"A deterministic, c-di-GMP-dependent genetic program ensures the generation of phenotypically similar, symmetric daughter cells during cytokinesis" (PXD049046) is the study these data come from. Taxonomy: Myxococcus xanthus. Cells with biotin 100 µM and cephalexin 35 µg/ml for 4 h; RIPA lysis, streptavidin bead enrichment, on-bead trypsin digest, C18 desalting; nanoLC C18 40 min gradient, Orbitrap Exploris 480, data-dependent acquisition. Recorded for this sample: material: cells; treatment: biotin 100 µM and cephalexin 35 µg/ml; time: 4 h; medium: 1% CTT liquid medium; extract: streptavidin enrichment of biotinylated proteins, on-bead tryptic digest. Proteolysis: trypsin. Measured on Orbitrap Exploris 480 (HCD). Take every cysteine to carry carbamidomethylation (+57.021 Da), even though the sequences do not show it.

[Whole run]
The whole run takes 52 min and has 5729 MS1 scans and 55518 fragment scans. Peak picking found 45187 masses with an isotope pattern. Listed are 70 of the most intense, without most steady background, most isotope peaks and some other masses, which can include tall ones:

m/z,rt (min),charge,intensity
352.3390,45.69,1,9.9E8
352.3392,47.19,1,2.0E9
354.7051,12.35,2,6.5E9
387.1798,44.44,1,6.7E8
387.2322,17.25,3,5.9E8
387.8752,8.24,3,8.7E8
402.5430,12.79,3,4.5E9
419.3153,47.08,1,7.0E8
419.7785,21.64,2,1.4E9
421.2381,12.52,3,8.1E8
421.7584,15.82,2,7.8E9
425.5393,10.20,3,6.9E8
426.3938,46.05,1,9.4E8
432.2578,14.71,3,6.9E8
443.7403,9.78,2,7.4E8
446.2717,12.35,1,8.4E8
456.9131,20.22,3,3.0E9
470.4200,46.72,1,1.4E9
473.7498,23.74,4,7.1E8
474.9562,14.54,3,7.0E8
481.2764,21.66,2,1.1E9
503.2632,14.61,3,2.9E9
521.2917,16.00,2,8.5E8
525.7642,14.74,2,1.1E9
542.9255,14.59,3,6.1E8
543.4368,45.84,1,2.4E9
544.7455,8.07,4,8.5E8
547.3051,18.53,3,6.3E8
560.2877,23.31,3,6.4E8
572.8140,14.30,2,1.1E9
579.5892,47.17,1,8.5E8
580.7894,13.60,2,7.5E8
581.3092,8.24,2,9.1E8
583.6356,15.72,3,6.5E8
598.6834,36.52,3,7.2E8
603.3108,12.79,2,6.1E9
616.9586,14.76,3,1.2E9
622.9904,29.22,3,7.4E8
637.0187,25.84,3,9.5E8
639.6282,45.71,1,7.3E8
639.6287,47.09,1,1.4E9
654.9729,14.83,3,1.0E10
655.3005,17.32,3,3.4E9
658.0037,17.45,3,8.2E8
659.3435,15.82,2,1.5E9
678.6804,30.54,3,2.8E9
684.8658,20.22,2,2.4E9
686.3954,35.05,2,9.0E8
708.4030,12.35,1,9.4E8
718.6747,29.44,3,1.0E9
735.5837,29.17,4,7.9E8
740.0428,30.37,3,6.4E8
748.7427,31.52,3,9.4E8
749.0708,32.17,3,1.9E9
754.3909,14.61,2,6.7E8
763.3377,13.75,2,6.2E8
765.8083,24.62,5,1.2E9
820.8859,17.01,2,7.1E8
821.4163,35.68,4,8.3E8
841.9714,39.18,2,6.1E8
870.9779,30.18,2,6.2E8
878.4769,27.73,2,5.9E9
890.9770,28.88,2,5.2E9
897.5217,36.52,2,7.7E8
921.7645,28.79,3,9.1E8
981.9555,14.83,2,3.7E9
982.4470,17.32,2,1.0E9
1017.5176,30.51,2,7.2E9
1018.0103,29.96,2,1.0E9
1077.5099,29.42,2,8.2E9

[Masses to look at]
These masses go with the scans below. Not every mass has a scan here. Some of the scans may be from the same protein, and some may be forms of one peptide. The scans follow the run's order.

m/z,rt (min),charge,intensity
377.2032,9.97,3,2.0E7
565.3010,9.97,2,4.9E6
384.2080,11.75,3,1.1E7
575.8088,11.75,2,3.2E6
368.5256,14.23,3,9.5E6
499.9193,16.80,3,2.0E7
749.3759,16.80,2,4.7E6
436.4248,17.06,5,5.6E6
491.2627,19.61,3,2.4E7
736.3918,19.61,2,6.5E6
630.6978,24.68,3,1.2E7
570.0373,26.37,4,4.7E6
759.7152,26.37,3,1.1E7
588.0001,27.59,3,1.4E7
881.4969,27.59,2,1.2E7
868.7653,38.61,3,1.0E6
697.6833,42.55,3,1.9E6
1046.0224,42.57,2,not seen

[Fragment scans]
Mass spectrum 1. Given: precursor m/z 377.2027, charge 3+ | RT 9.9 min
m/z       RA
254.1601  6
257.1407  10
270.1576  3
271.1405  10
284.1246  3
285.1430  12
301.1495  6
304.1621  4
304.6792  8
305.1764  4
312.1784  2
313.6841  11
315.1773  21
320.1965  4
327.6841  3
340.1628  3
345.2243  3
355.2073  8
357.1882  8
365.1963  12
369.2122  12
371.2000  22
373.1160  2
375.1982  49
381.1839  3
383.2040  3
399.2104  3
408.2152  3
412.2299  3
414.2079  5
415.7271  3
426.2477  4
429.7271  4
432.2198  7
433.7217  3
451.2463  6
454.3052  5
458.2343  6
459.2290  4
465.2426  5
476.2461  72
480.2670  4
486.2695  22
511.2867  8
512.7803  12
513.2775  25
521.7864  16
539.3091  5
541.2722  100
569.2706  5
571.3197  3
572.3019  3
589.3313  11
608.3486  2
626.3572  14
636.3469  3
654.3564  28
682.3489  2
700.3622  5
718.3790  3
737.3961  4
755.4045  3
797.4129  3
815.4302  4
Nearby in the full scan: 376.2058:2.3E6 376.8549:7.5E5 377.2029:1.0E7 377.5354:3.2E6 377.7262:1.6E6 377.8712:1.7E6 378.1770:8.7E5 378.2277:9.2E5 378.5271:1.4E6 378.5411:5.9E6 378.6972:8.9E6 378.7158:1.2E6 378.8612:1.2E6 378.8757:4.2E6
Fragment annotation:
254.16 int. RP
271.14 b5++
315.18 b3
327.68 b6++
357.19 y3-H2O
365.20 int. RPE-H2O
371.20 prec-H2O+++
375.20 y3
383.20 int. RPE
399.21 y7-H2O++
408.22 y7++
412.23 b4
433.72 b8-H2O++
458.23 y4-H2O
476.25 y4
486.27 y8++
512.78 y9-H2O++
513.28 y9-NH3++
521.79 y9++
541.27 b5
571.32 y5-H2O
572.30 y5-NH3
589.33 y5
626.36 a6
636.35 b6-H2O
654.36 b6
700.36 y6-H2O
718.38 y6
737.40 b7-H2O
755.40 b7
797.41 y7-H2O
815.43 y7
Peptide call: SARPELTEAR, probability 0.99
Protein: Electron transfer flavoprotein subunit alpha (BHS09_29605, A0A4Y6ANW4)

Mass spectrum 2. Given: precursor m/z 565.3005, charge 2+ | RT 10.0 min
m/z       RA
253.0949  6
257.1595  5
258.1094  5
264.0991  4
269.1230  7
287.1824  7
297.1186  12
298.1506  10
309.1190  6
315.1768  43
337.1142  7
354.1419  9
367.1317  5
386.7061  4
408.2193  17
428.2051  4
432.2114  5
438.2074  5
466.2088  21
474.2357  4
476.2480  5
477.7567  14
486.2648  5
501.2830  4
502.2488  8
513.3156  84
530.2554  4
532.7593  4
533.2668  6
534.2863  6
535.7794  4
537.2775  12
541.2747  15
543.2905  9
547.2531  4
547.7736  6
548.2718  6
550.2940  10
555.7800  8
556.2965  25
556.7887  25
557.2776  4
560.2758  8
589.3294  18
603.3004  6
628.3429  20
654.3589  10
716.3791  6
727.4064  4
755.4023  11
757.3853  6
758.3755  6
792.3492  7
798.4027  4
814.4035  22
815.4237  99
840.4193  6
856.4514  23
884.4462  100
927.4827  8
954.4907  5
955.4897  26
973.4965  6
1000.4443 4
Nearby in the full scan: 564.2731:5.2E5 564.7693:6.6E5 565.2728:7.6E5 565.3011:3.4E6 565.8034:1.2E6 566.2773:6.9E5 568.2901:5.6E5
Same neutral mass as scan 1, in a different charge state and at about the same time. The peaks in common include that scan's b5, b6, b7, y4, y5, y7, y7++ and y8++.
Fragment annotation:
287.18 a3
298.15 b3-NH3
315.18 b3
408.22 y7++
476.25 y4
477.76 y8-NH3++
486.26 y8++
541.27 b5
556.30 prec-H2O++
556.79 prec-NH3++
589.33 y5
654.36 b6
727.41 a7
755.40 b7
798.40 y7-NH3
815.42 y7
856.45 a8
884.45 b8
927.48 a9
954.49 y8-NH3
955.49 b9
Peptide call: SARPELTEAR, probability 0.99
Protein: Electron transfer flavoprotein subunit alpha (BHS09_29605, A0A4Y6ANW4)

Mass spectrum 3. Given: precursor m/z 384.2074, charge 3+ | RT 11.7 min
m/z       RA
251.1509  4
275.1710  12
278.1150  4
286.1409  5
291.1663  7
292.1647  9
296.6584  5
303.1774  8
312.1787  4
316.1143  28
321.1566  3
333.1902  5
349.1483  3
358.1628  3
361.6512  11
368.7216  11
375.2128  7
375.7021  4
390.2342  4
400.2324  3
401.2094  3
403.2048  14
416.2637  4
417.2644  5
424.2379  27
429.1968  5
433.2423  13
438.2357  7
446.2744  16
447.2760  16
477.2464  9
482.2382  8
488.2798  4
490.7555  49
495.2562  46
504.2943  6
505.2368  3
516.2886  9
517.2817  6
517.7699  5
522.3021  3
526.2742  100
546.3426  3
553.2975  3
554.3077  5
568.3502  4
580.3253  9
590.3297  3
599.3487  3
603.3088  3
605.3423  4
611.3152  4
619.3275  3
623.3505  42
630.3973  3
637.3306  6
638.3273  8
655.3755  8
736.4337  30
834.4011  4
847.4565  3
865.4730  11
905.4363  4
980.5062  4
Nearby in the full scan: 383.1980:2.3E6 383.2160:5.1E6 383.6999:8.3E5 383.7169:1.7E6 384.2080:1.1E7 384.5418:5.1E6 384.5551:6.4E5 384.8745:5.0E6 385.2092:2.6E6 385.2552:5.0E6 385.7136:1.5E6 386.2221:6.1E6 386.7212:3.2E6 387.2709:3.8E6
Fragment annotation:
275.17 y3
278.12 int. GYG
286.14 b3
312.18 y6++
316.11 int. ADE
349.15 int. GYGA
358.16 int. DEL
368.72 y7++
424.24 y8-H2O++
429.20 int. ADEL
433.24 y8++
438.24 y4
482.24 y9-NH3++
490.76 y9++
495.26 y5
526.27 y10++
623.35 y6
736.43 y7
865.47 y8
980.51 y9
Peptide call: VADELKGYGAK, probability 0.99
Protein: Electron transfer flavoprotein subunit alpha (BHS09_29605, A0A4Y6ANW4)

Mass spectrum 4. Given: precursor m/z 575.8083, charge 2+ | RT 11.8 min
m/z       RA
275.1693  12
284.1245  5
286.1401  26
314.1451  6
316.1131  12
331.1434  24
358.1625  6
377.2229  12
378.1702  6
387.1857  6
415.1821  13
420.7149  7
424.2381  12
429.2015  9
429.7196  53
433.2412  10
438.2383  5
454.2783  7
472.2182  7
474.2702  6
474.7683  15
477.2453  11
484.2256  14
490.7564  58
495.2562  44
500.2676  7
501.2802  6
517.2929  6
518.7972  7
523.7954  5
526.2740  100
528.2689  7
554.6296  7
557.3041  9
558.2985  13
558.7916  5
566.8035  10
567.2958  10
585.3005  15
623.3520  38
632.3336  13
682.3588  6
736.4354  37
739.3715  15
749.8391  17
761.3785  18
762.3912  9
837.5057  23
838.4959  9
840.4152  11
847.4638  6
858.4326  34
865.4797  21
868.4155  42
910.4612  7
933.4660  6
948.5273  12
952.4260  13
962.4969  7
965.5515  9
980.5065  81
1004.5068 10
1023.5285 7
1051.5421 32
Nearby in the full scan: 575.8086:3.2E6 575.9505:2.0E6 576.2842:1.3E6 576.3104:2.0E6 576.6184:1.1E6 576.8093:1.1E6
Same neutral mass as scan 3, in a different charge state and at about the same time. The peaks in common include scan 3's y5, y6, y7, y8, y8++, y9, y9++ and y10++.
Fragment annotation:
275.17 y3
286.14 b3
316.11 int. ADE
358.16 int. DEL
387.19 a4
415.18 b4
424.24 y8-H2O++
429.20 int. ADEL
429.72 b8-H2O++
433.24 y8++
438.24 y4
490.76 y9++
495.26 y5
526.27 y10++
528.27 b5
566.80 prec-H2O++
567.30 prec-NH3++
623.35 y6
736.44 y7
847.46 y8-H2O
858.43 b8-H2O
865.48 y8
933.47 b9
962.50 y9-H2O
980.51 y9
1004.51 b10
1051.54 y10
Peptide call: VADELKGYGAK, probability 0.99
Protein: Electron transfer flavoprotein subunit alpha (BHS09_29605, A0A4Y6ANW4)

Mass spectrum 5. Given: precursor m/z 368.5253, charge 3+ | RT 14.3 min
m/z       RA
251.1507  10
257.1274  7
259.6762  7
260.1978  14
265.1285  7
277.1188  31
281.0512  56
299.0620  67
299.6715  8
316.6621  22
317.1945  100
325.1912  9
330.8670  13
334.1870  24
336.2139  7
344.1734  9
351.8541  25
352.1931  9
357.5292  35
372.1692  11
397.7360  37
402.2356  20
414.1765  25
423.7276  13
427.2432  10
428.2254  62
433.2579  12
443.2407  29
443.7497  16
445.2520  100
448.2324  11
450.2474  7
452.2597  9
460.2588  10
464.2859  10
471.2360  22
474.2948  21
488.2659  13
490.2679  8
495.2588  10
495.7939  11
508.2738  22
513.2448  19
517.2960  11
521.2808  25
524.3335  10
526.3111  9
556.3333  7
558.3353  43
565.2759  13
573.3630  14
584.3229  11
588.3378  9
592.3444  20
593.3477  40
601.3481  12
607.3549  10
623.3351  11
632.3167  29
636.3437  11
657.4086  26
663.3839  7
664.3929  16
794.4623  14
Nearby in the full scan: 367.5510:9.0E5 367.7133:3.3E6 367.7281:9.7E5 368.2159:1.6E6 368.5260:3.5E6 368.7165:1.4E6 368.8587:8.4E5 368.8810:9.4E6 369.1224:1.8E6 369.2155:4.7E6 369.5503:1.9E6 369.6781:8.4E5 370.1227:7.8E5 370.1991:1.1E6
Fragment annotation:
316.66 y5++
423.73 y7++
495.26 y4
632.32 y5
Peptide call: AWTIHQGYK, probability 0.90
Protein: Ribosome-binding ATPase YchF (ychF, Q1DF97)
Looks chimeric with: NPVHVLQAAR (3+, m/z 368.88): y3 317.19, y4 445.25, b4 448.23, y5 558.34, y6 657.41, y7 794.46

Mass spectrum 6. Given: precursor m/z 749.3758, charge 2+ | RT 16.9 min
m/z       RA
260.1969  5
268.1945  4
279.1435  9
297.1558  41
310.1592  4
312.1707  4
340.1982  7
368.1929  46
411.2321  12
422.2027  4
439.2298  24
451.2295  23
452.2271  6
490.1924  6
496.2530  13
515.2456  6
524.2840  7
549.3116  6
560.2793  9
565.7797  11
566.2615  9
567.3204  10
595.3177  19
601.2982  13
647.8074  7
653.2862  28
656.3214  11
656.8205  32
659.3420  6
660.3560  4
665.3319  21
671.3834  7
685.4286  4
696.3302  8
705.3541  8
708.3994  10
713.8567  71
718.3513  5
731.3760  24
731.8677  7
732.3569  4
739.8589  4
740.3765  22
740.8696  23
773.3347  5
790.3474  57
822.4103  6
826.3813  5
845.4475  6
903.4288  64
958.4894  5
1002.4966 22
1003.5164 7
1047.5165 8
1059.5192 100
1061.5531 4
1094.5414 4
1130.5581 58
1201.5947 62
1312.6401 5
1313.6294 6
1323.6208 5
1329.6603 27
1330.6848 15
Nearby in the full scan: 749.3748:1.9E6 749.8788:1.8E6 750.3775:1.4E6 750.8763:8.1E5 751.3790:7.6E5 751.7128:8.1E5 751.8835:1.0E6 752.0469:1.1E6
Fragment annotation:
279.14 b3-H2O
297.16 b3
340.20 a4
368.19 b4
411.23 a5
422.20 b5-NH3
439.23 b5
451.23 y3
452.23 y7++
496.25 b6
524.28 int. PQAAGV
565.78 y10++
566.26 y4
567.32 a7
595.32 b7
601.30 y11++
653.29 y5
656.32 y12-H2O++
656.82 y12-NH3++
665.33 y12++
705.35 y13-NH3++
708.40 b8
713.86 y13++
740.38 prec-H2O++
740.87 prec-NH3++
790.35 y6
845.45 b9
903.43 y7
1002.50 y8
1047.52 b11
1059.52 y9
1130.56 y10
1201.59 y11
1312.64 y12-NH3
1323.62 b13
1329.66 y12
Peptide call: APQAAGVIHSDFER, probability 0.99
Protein: Ribosome-binding ATPase YchF (ychF, Q1DF97)

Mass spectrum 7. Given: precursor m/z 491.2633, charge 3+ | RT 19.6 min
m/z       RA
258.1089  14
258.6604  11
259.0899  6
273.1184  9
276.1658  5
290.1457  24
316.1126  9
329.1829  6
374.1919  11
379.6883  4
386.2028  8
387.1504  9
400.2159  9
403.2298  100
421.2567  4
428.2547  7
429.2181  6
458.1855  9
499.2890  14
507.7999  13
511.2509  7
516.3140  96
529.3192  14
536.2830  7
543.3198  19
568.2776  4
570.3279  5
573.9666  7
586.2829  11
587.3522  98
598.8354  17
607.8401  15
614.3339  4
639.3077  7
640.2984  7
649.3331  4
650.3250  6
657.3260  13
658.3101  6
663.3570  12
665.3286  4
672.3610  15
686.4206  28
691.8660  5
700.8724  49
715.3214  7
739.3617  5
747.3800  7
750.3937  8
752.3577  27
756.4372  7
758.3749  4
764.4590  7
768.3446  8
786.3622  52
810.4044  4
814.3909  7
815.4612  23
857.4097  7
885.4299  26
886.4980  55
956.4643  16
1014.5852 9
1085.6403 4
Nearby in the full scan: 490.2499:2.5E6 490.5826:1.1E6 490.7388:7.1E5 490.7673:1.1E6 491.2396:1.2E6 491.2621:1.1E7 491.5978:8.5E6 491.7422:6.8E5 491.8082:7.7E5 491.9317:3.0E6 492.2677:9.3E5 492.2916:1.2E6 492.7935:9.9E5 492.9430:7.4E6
Fragment annotation:
258.11 b3
258.66 y4++
259.09 int. EE
273.12 y2-NH3
290.15 y2
316.11 int. GEE
329.18 int. EAK
386.20 y3-NH3
387.15 b4
400.22 int. EAKA
403.23 y3
458.19 b5
499.29 y4-NH3
507.80 y9++
516.31 y4
543.32 y10++
568.28 b6-H2O
570.33 y5-NH3
586.28 b6
587.35 y5
598.84 y11-H2O++
607.84 y11++
639.31 b7-H2O
640.30 b7-NH3
649.33 b13++
657.33 b7
663.36 y12-H2O++
672.36 y12++
686.42 y6
691.87 y13-H2O++
700.87 y13++
768.34 b8-H2O
786.36 b8
815.46 y7
885.43 b9
886.50 y8
956.46 b10
1014.59 y9
1085.64 y10
Peptide call: AGEEAKAEVALLDR, probability 0.99
Protein: Ribosome-binding ATPase YchF (ychF, Q1DF97)
Looks chimeric with: DLSEDFVR (2+, m/z 490.74): y3 421.26, y4 536.28, y5 665.33, y6 752.36

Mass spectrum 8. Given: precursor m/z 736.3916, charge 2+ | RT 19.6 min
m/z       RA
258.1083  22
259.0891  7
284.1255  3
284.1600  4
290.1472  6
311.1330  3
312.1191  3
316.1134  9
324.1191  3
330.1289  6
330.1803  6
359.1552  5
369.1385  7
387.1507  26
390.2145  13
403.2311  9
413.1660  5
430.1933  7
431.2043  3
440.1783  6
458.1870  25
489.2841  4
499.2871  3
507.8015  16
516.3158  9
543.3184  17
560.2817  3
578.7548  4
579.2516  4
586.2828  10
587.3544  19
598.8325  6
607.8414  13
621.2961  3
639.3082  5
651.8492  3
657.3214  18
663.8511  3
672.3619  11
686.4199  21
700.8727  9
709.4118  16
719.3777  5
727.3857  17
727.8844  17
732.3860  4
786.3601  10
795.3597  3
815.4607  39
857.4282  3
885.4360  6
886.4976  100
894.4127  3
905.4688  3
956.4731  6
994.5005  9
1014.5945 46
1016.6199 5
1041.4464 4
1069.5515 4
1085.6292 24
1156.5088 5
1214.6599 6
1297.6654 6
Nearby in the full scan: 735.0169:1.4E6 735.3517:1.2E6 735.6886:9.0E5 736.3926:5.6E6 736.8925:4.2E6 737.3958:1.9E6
Same neutral mass as scan 7, at another charge and at about the same time. Shared peaks include that scan's y8, y9, y9++, y10, y10++, y11++, y12++ and y13++.
Fragment annotation:
258.11 b3
290.15 y2
312.12 int. EEA-H2O
316.11 int. GEE
330.13 int. EEA
359.16 a4
369.14 b4-H2O
387.15 b4
403.23 y3
430.19 a5
440.18 b5-H2O
458.19 b5
499.29 y4-NH3
507.80 y9++
516.32 y4
543.32 y10++
586.28 b6
587.35 y5
598.83 y11-H2O++
607.84 y11++
639.31 b7-H2O
657.32 b7
663.85 y12-NH3++
672.36 y12++
686.42 y6
700.87 y13++
727.39 prec-H2O++
727.88 prec-NH3++
786.36 b8
815.46 y7
885.44 b9
886.50 y8
956.47 b10
1014.59 y9
1069.55 b11
1085.63 y10
1214.66 y11
1297.67 b13
Peptide call: AGEEAKAEVALLDR, probability 0.99
Protein: Ribosome-binding ATPase YchF (ychF, Q1DF97)

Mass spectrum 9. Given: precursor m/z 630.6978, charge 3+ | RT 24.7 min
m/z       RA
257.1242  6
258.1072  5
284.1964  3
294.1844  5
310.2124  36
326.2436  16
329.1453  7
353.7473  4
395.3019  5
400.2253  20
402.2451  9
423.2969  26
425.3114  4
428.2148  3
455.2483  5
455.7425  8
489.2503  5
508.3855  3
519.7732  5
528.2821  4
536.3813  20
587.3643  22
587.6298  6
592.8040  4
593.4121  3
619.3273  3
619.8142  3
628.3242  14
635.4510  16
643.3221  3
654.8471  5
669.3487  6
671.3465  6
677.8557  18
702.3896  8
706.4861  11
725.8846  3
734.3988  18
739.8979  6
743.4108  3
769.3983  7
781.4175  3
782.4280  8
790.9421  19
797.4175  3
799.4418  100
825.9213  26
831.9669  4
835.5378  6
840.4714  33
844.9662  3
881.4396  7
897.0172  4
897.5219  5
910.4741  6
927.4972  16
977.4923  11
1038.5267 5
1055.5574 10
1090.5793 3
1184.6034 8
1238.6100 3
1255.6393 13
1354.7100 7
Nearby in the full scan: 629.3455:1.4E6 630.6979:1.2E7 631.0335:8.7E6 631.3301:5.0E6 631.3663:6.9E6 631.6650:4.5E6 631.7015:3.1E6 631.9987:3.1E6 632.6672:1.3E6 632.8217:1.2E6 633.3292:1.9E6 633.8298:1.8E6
Fragment annotation:
257.12 int. QQ
258.11 int. EQ
284.20 int. IVA
294.18 y5++
310.21 b3
326.24 int. IVL
329.15 int. AEQ
395.30 a4
400.23 y7++
423.30 b4
425.31 int. VLIV
428.21 int. VAEQ
455.25 y8-H2O++
455.74 y8-NH3++
508.39 a5
519.77 y9-NH3++
528.28 y9++
536.38 b5
587.36 y5
592.80 y10++
619.81 y11-NH3++
628.32 y11++
635.45 b6
669.35 y12-NH3++
677.86 y12++
702.39 y6
706.49 b7
725.88 y13-NH3++
734.40 y13++
790.94 y14++
799.44 y7
831.97 y15-NH3++
840.47 y15++
897.02 y16++
897.52 y16++ iso1
910.47 y8-NH3
927.50 y8
1038.53 y9-NH3
1055.56 y9
1184.60 y10
1238.61 y11-NH3
1255.64 y11
1354.71 y12
Peptide call: PIVLIVAEQQPDGNLRK, probability 0.99
Protein: Electron transfer flavoprotein subunit alpha (BHS09_29605, A0A4Y6ANW4)

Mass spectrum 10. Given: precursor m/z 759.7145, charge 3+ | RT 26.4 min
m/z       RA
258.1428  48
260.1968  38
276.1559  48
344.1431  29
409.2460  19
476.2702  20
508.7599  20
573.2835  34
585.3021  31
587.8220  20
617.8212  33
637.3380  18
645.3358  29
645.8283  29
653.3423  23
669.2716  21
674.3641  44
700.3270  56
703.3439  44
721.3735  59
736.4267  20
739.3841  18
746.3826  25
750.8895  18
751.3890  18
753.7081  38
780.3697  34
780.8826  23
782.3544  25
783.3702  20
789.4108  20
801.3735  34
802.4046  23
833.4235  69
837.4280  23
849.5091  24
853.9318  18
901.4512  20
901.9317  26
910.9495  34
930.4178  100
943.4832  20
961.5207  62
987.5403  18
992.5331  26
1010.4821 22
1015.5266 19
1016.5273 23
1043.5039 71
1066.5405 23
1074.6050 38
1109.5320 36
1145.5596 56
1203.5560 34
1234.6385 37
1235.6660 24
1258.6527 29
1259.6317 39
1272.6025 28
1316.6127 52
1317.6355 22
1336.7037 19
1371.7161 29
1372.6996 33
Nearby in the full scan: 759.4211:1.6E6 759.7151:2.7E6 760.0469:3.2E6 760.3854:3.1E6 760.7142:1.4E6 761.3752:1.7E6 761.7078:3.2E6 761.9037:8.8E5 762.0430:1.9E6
Fragment annotation:
258.14 y2-H2O
276.16 y2
476.27 y4
585.30 b5
617.82 y10++
674.36 y11++
700.33 b6
721.37 y18+++
753.71 prec-H2O+++
780.37 b13++
783.37 b7-H2O
789.41 y13++
801.37 b7
833.42 y7
930.42 b8
961.52 y8
1043.50 b9
1074.61 y9
1234.64 y10
1316.61 b11
Peptide call: DRDVVDTELCLKDLETVEK, probability 0.99
Protein: Ribosome-binding ATPase YchF (ychF, Q1DF97)

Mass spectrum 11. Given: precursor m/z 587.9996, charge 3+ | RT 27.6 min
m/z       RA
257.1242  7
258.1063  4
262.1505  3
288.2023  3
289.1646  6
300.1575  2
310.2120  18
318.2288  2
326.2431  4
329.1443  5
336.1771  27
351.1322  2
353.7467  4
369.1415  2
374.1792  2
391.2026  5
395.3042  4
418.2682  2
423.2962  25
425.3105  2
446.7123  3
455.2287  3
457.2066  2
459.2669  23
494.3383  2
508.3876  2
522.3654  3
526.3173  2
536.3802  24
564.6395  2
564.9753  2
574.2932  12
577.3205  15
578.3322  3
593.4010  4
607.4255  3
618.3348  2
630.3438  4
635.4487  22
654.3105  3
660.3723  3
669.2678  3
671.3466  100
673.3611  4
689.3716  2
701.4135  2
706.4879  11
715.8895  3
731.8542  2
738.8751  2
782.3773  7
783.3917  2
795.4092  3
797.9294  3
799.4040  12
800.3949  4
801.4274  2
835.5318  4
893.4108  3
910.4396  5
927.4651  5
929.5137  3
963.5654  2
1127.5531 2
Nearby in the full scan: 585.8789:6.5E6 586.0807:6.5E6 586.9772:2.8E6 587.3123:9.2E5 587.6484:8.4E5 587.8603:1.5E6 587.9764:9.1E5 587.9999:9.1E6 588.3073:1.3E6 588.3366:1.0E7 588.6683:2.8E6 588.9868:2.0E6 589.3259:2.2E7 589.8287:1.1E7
Against scan 9, the neutral mass is about 128.09 Da lighter. The peaks in common include scan 9's b3, b4, b5, b6 and b7. Shifted by that mass, divided by the ion's charge: scan 9's y5 to 459.27 (y4 here), y6 to 574.29 (y5 here), y7 to 671.35 (y6 here), y7++ to 336.18 (y6++ here), y8 to 799.40 (y7 here).
Fragment annotation:
257.12 int. QQ
258.11 int. EQ
288.20 y2
300.16 int. VAE
310.21 b3
326.24 int. IVL
329.14 int. AEQ
336.18 y6++
391.20 y7-H2O++
395.30 a4
423.30 b4
425.31 int. VLIV
455.23 y8-H2O++
457.21 int. AEQQ
459.27 y4
508.39 a5
536.38 b5
574.29 y5
635.45 b6
671.35 y6
706.49 b7
782.38 y7-NH3
799.40 y7
835.53 b8
910.44 y8-NH3
927.47 y8
1127.55 y10
Peptide call: PIVLIVAEQQPDGNLR, probability 0.99
Protein: Electron transfer flavoprotein subunit alpha (BHS09_29605, A0A4Y6ANW4)

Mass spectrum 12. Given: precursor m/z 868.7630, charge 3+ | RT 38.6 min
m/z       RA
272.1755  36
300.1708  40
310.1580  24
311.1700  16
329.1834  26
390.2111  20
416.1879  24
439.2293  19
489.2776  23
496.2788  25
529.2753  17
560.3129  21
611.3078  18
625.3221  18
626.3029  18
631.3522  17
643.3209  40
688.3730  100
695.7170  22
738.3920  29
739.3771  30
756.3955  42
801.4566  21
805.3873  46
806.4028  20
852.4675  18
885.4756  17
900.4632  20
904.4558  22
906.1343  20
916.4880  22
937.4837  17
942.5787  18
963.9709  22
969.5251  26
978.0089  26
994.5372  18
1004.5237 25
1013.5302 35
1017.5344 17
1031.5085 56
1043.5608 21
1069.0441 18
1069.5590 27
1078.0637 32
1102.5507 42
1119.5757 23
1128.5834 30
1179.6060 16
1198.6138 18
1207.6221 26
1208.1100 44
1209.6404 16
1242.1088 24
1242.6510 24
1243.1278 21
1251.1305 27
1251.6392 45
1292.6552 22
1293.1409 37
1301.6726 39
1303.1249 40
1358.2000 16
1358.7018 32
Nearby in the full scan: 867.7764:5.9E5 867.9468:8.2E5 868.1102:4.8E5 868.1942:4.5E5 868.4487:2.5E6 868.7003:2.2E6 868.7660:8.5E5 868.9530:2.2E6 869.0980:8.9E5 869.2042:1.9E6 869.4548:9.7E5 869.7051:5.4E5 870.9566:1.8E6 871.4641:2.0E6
Fragment annotation:
390.21 y4
489.28 y5
560.31 y6
631.35 y7
688.37 y8
801.46 y9
916.49 y10
1031.51 y11
1102.55 y12
1198.61 y13-NH3
Peptide call: GTKGDFK(bio)EIEGLADDLGAAVGASR selected as M+1, probability 0.25 or GTK(bio)GDFKEIEGLADDLGAAVGASR selected as M+1, probability 0.15
Protein: Electron transfer flavoprotein subunit alpha (BHS09_29605, A0A4Y6ANW4), if the peptide is right

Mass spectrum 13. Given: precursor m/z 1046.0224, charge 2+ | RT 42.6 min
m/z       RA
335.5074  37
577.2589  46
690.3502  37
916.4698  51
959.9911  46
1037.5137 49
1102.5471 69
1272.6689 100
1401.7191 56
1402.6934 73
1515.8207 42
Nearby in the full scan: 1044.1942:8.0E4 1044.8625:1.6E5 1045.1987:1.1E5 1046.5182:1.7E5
Fragment annotation:
577.26 b5
690.35 b6
916.47 y10
959.99 y19++
1037.51 prec-NH3++
1102.55 y12
1272.67 y14
1401.72 y15
Peptide call: GDFKEIEGLADDLGAAVGASR, probability 0.90
Protein: Electron transfer flavoprotein subunit alpha (BHS09_29605, A0A4Y6ANW4)

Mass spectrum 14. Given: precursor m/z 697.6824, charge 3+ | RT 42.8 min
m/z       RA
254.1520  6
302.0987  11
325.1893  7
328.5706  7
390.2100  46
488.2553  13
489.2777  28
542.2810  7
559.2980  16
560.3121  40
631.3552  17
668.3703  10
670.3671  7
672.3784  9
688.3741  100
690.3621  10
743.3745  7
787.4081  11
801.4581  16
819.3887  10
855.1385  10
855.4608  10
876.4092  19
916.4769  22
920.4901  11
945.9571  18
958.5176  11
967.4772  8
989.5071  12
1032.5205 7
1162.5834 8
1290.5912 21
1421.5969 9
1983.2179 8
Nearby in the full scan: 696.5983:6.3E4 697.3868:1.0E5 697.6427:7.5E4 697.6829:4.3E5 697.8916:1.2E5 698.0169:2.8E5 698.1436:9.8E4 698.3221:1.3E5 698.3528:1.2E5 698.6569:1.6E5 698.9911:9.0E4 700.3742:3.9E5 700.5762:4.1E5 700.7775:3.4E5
Fragment annotation:
302.10 int. ADD
390.21 y4
489.28 y5
560.31 y6
631.36 y7
670.37 y8-H2O
688.37 y8
801.46 y9
819.39 b7
876.41 b8
916.48 y10
1290.59 b12
Peptide call: GDFKEIEGLADDLGAAVGASR, probability 0.99
Protein: Electron transfer flavoprotein subunit alpha (BHS09_29605, A0A4Y6ANW4)
Looks chimeric with: SDSEDLFHFVEDIANQAR (3+, m/z 698.32): y4 488.26, y5 559.30, y6 672.38, y7 787.41, y10 1162.58

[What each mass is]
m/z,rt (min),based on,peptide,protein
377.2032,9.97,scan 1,SARPELTEAR,Electron transfer flavoprotein subunit alpha (A0A4Y6ANW4)
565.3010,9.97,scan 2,SARPELTEAR,Electron transfer flavoprotein subunit alpha (A0A4Y6ANW4)
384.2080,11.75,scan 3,VADELKGYGAK,Electron transfer flavoprotein subunit alpha (A0A4Y6ANW4)
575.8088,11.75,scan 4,VADELKGYGAK,Electron transfer flavoprotein subunit alpha (A0A4Y6ANW4)
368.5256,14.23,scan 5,AWTIHQGYK,ychF
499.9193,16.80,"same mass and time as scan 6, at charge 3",APQAAGVIHSDFER,ychF
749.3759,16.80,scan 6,APQAAGVIHSDFER,ychF
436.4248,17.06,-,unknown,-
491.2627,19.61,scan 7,AGEEAKAEVALLDR,ychF
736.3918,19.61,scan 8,AGEEAKAEVALLDR,ychF
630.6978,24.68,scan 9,PIVLIVAEQQPDGNLRK,Electron transfer flavoprotein subunit alpha (A0A4Y6ANW4)
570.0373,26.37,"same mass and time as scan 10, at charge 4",DRDVVDTELCLKDLETVEK,ychF
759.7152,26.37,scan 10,DRDVVDTELCLKDLETVEK,ychF
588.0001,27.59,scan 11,PIVLIVAEQQPDGNLR,Electron transfer flavoprotein subunit alpha (A0A4Y6ANW4)
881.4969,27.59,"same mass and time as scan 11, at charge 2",PIVLIVAEQQPDGNLR,Electron transfer flavoprotein subunit alpha (A0A4Y6ANW4)
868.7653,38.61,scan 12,GTKGDFK(bio)EIEGLADDLGAAVGASR selected as M+1 (only a guess),"Electron transfer flavoprotein subunit alpha (A0A4Y6ANW4), if the peptide is right"
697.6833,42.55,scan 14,GDFKEIEGLADDLGAAVGASR,Electron transfer flavoprotein subunit alpha (A0A4Y6ANW4)
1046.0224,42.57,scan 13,GDFKEIEGLADDLGAAVGASR,Electron transfer flavoprotein subunit alpha (A0A4Y6ANW4)

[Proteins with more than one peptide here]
- Scans 1, 2, 3, 4, 9, 11, 13 and 14: 5 peptides of Electron transfer flavoprotein subunit alpha (BHS09_29605, A0A4Y6ANW4). These scans cover residues 2-18, 50-60, 196-205 and 216-236 of its 321 residues. Scan 12 may belong here too.
- Scans 5, 6, 7, 8 and 10: 4 peptides of Ribosome-binding ATPase YchF (ychF, Q1DF97). These scans cover residues 124-142, 157-170 and 298-320 of its 369 residues.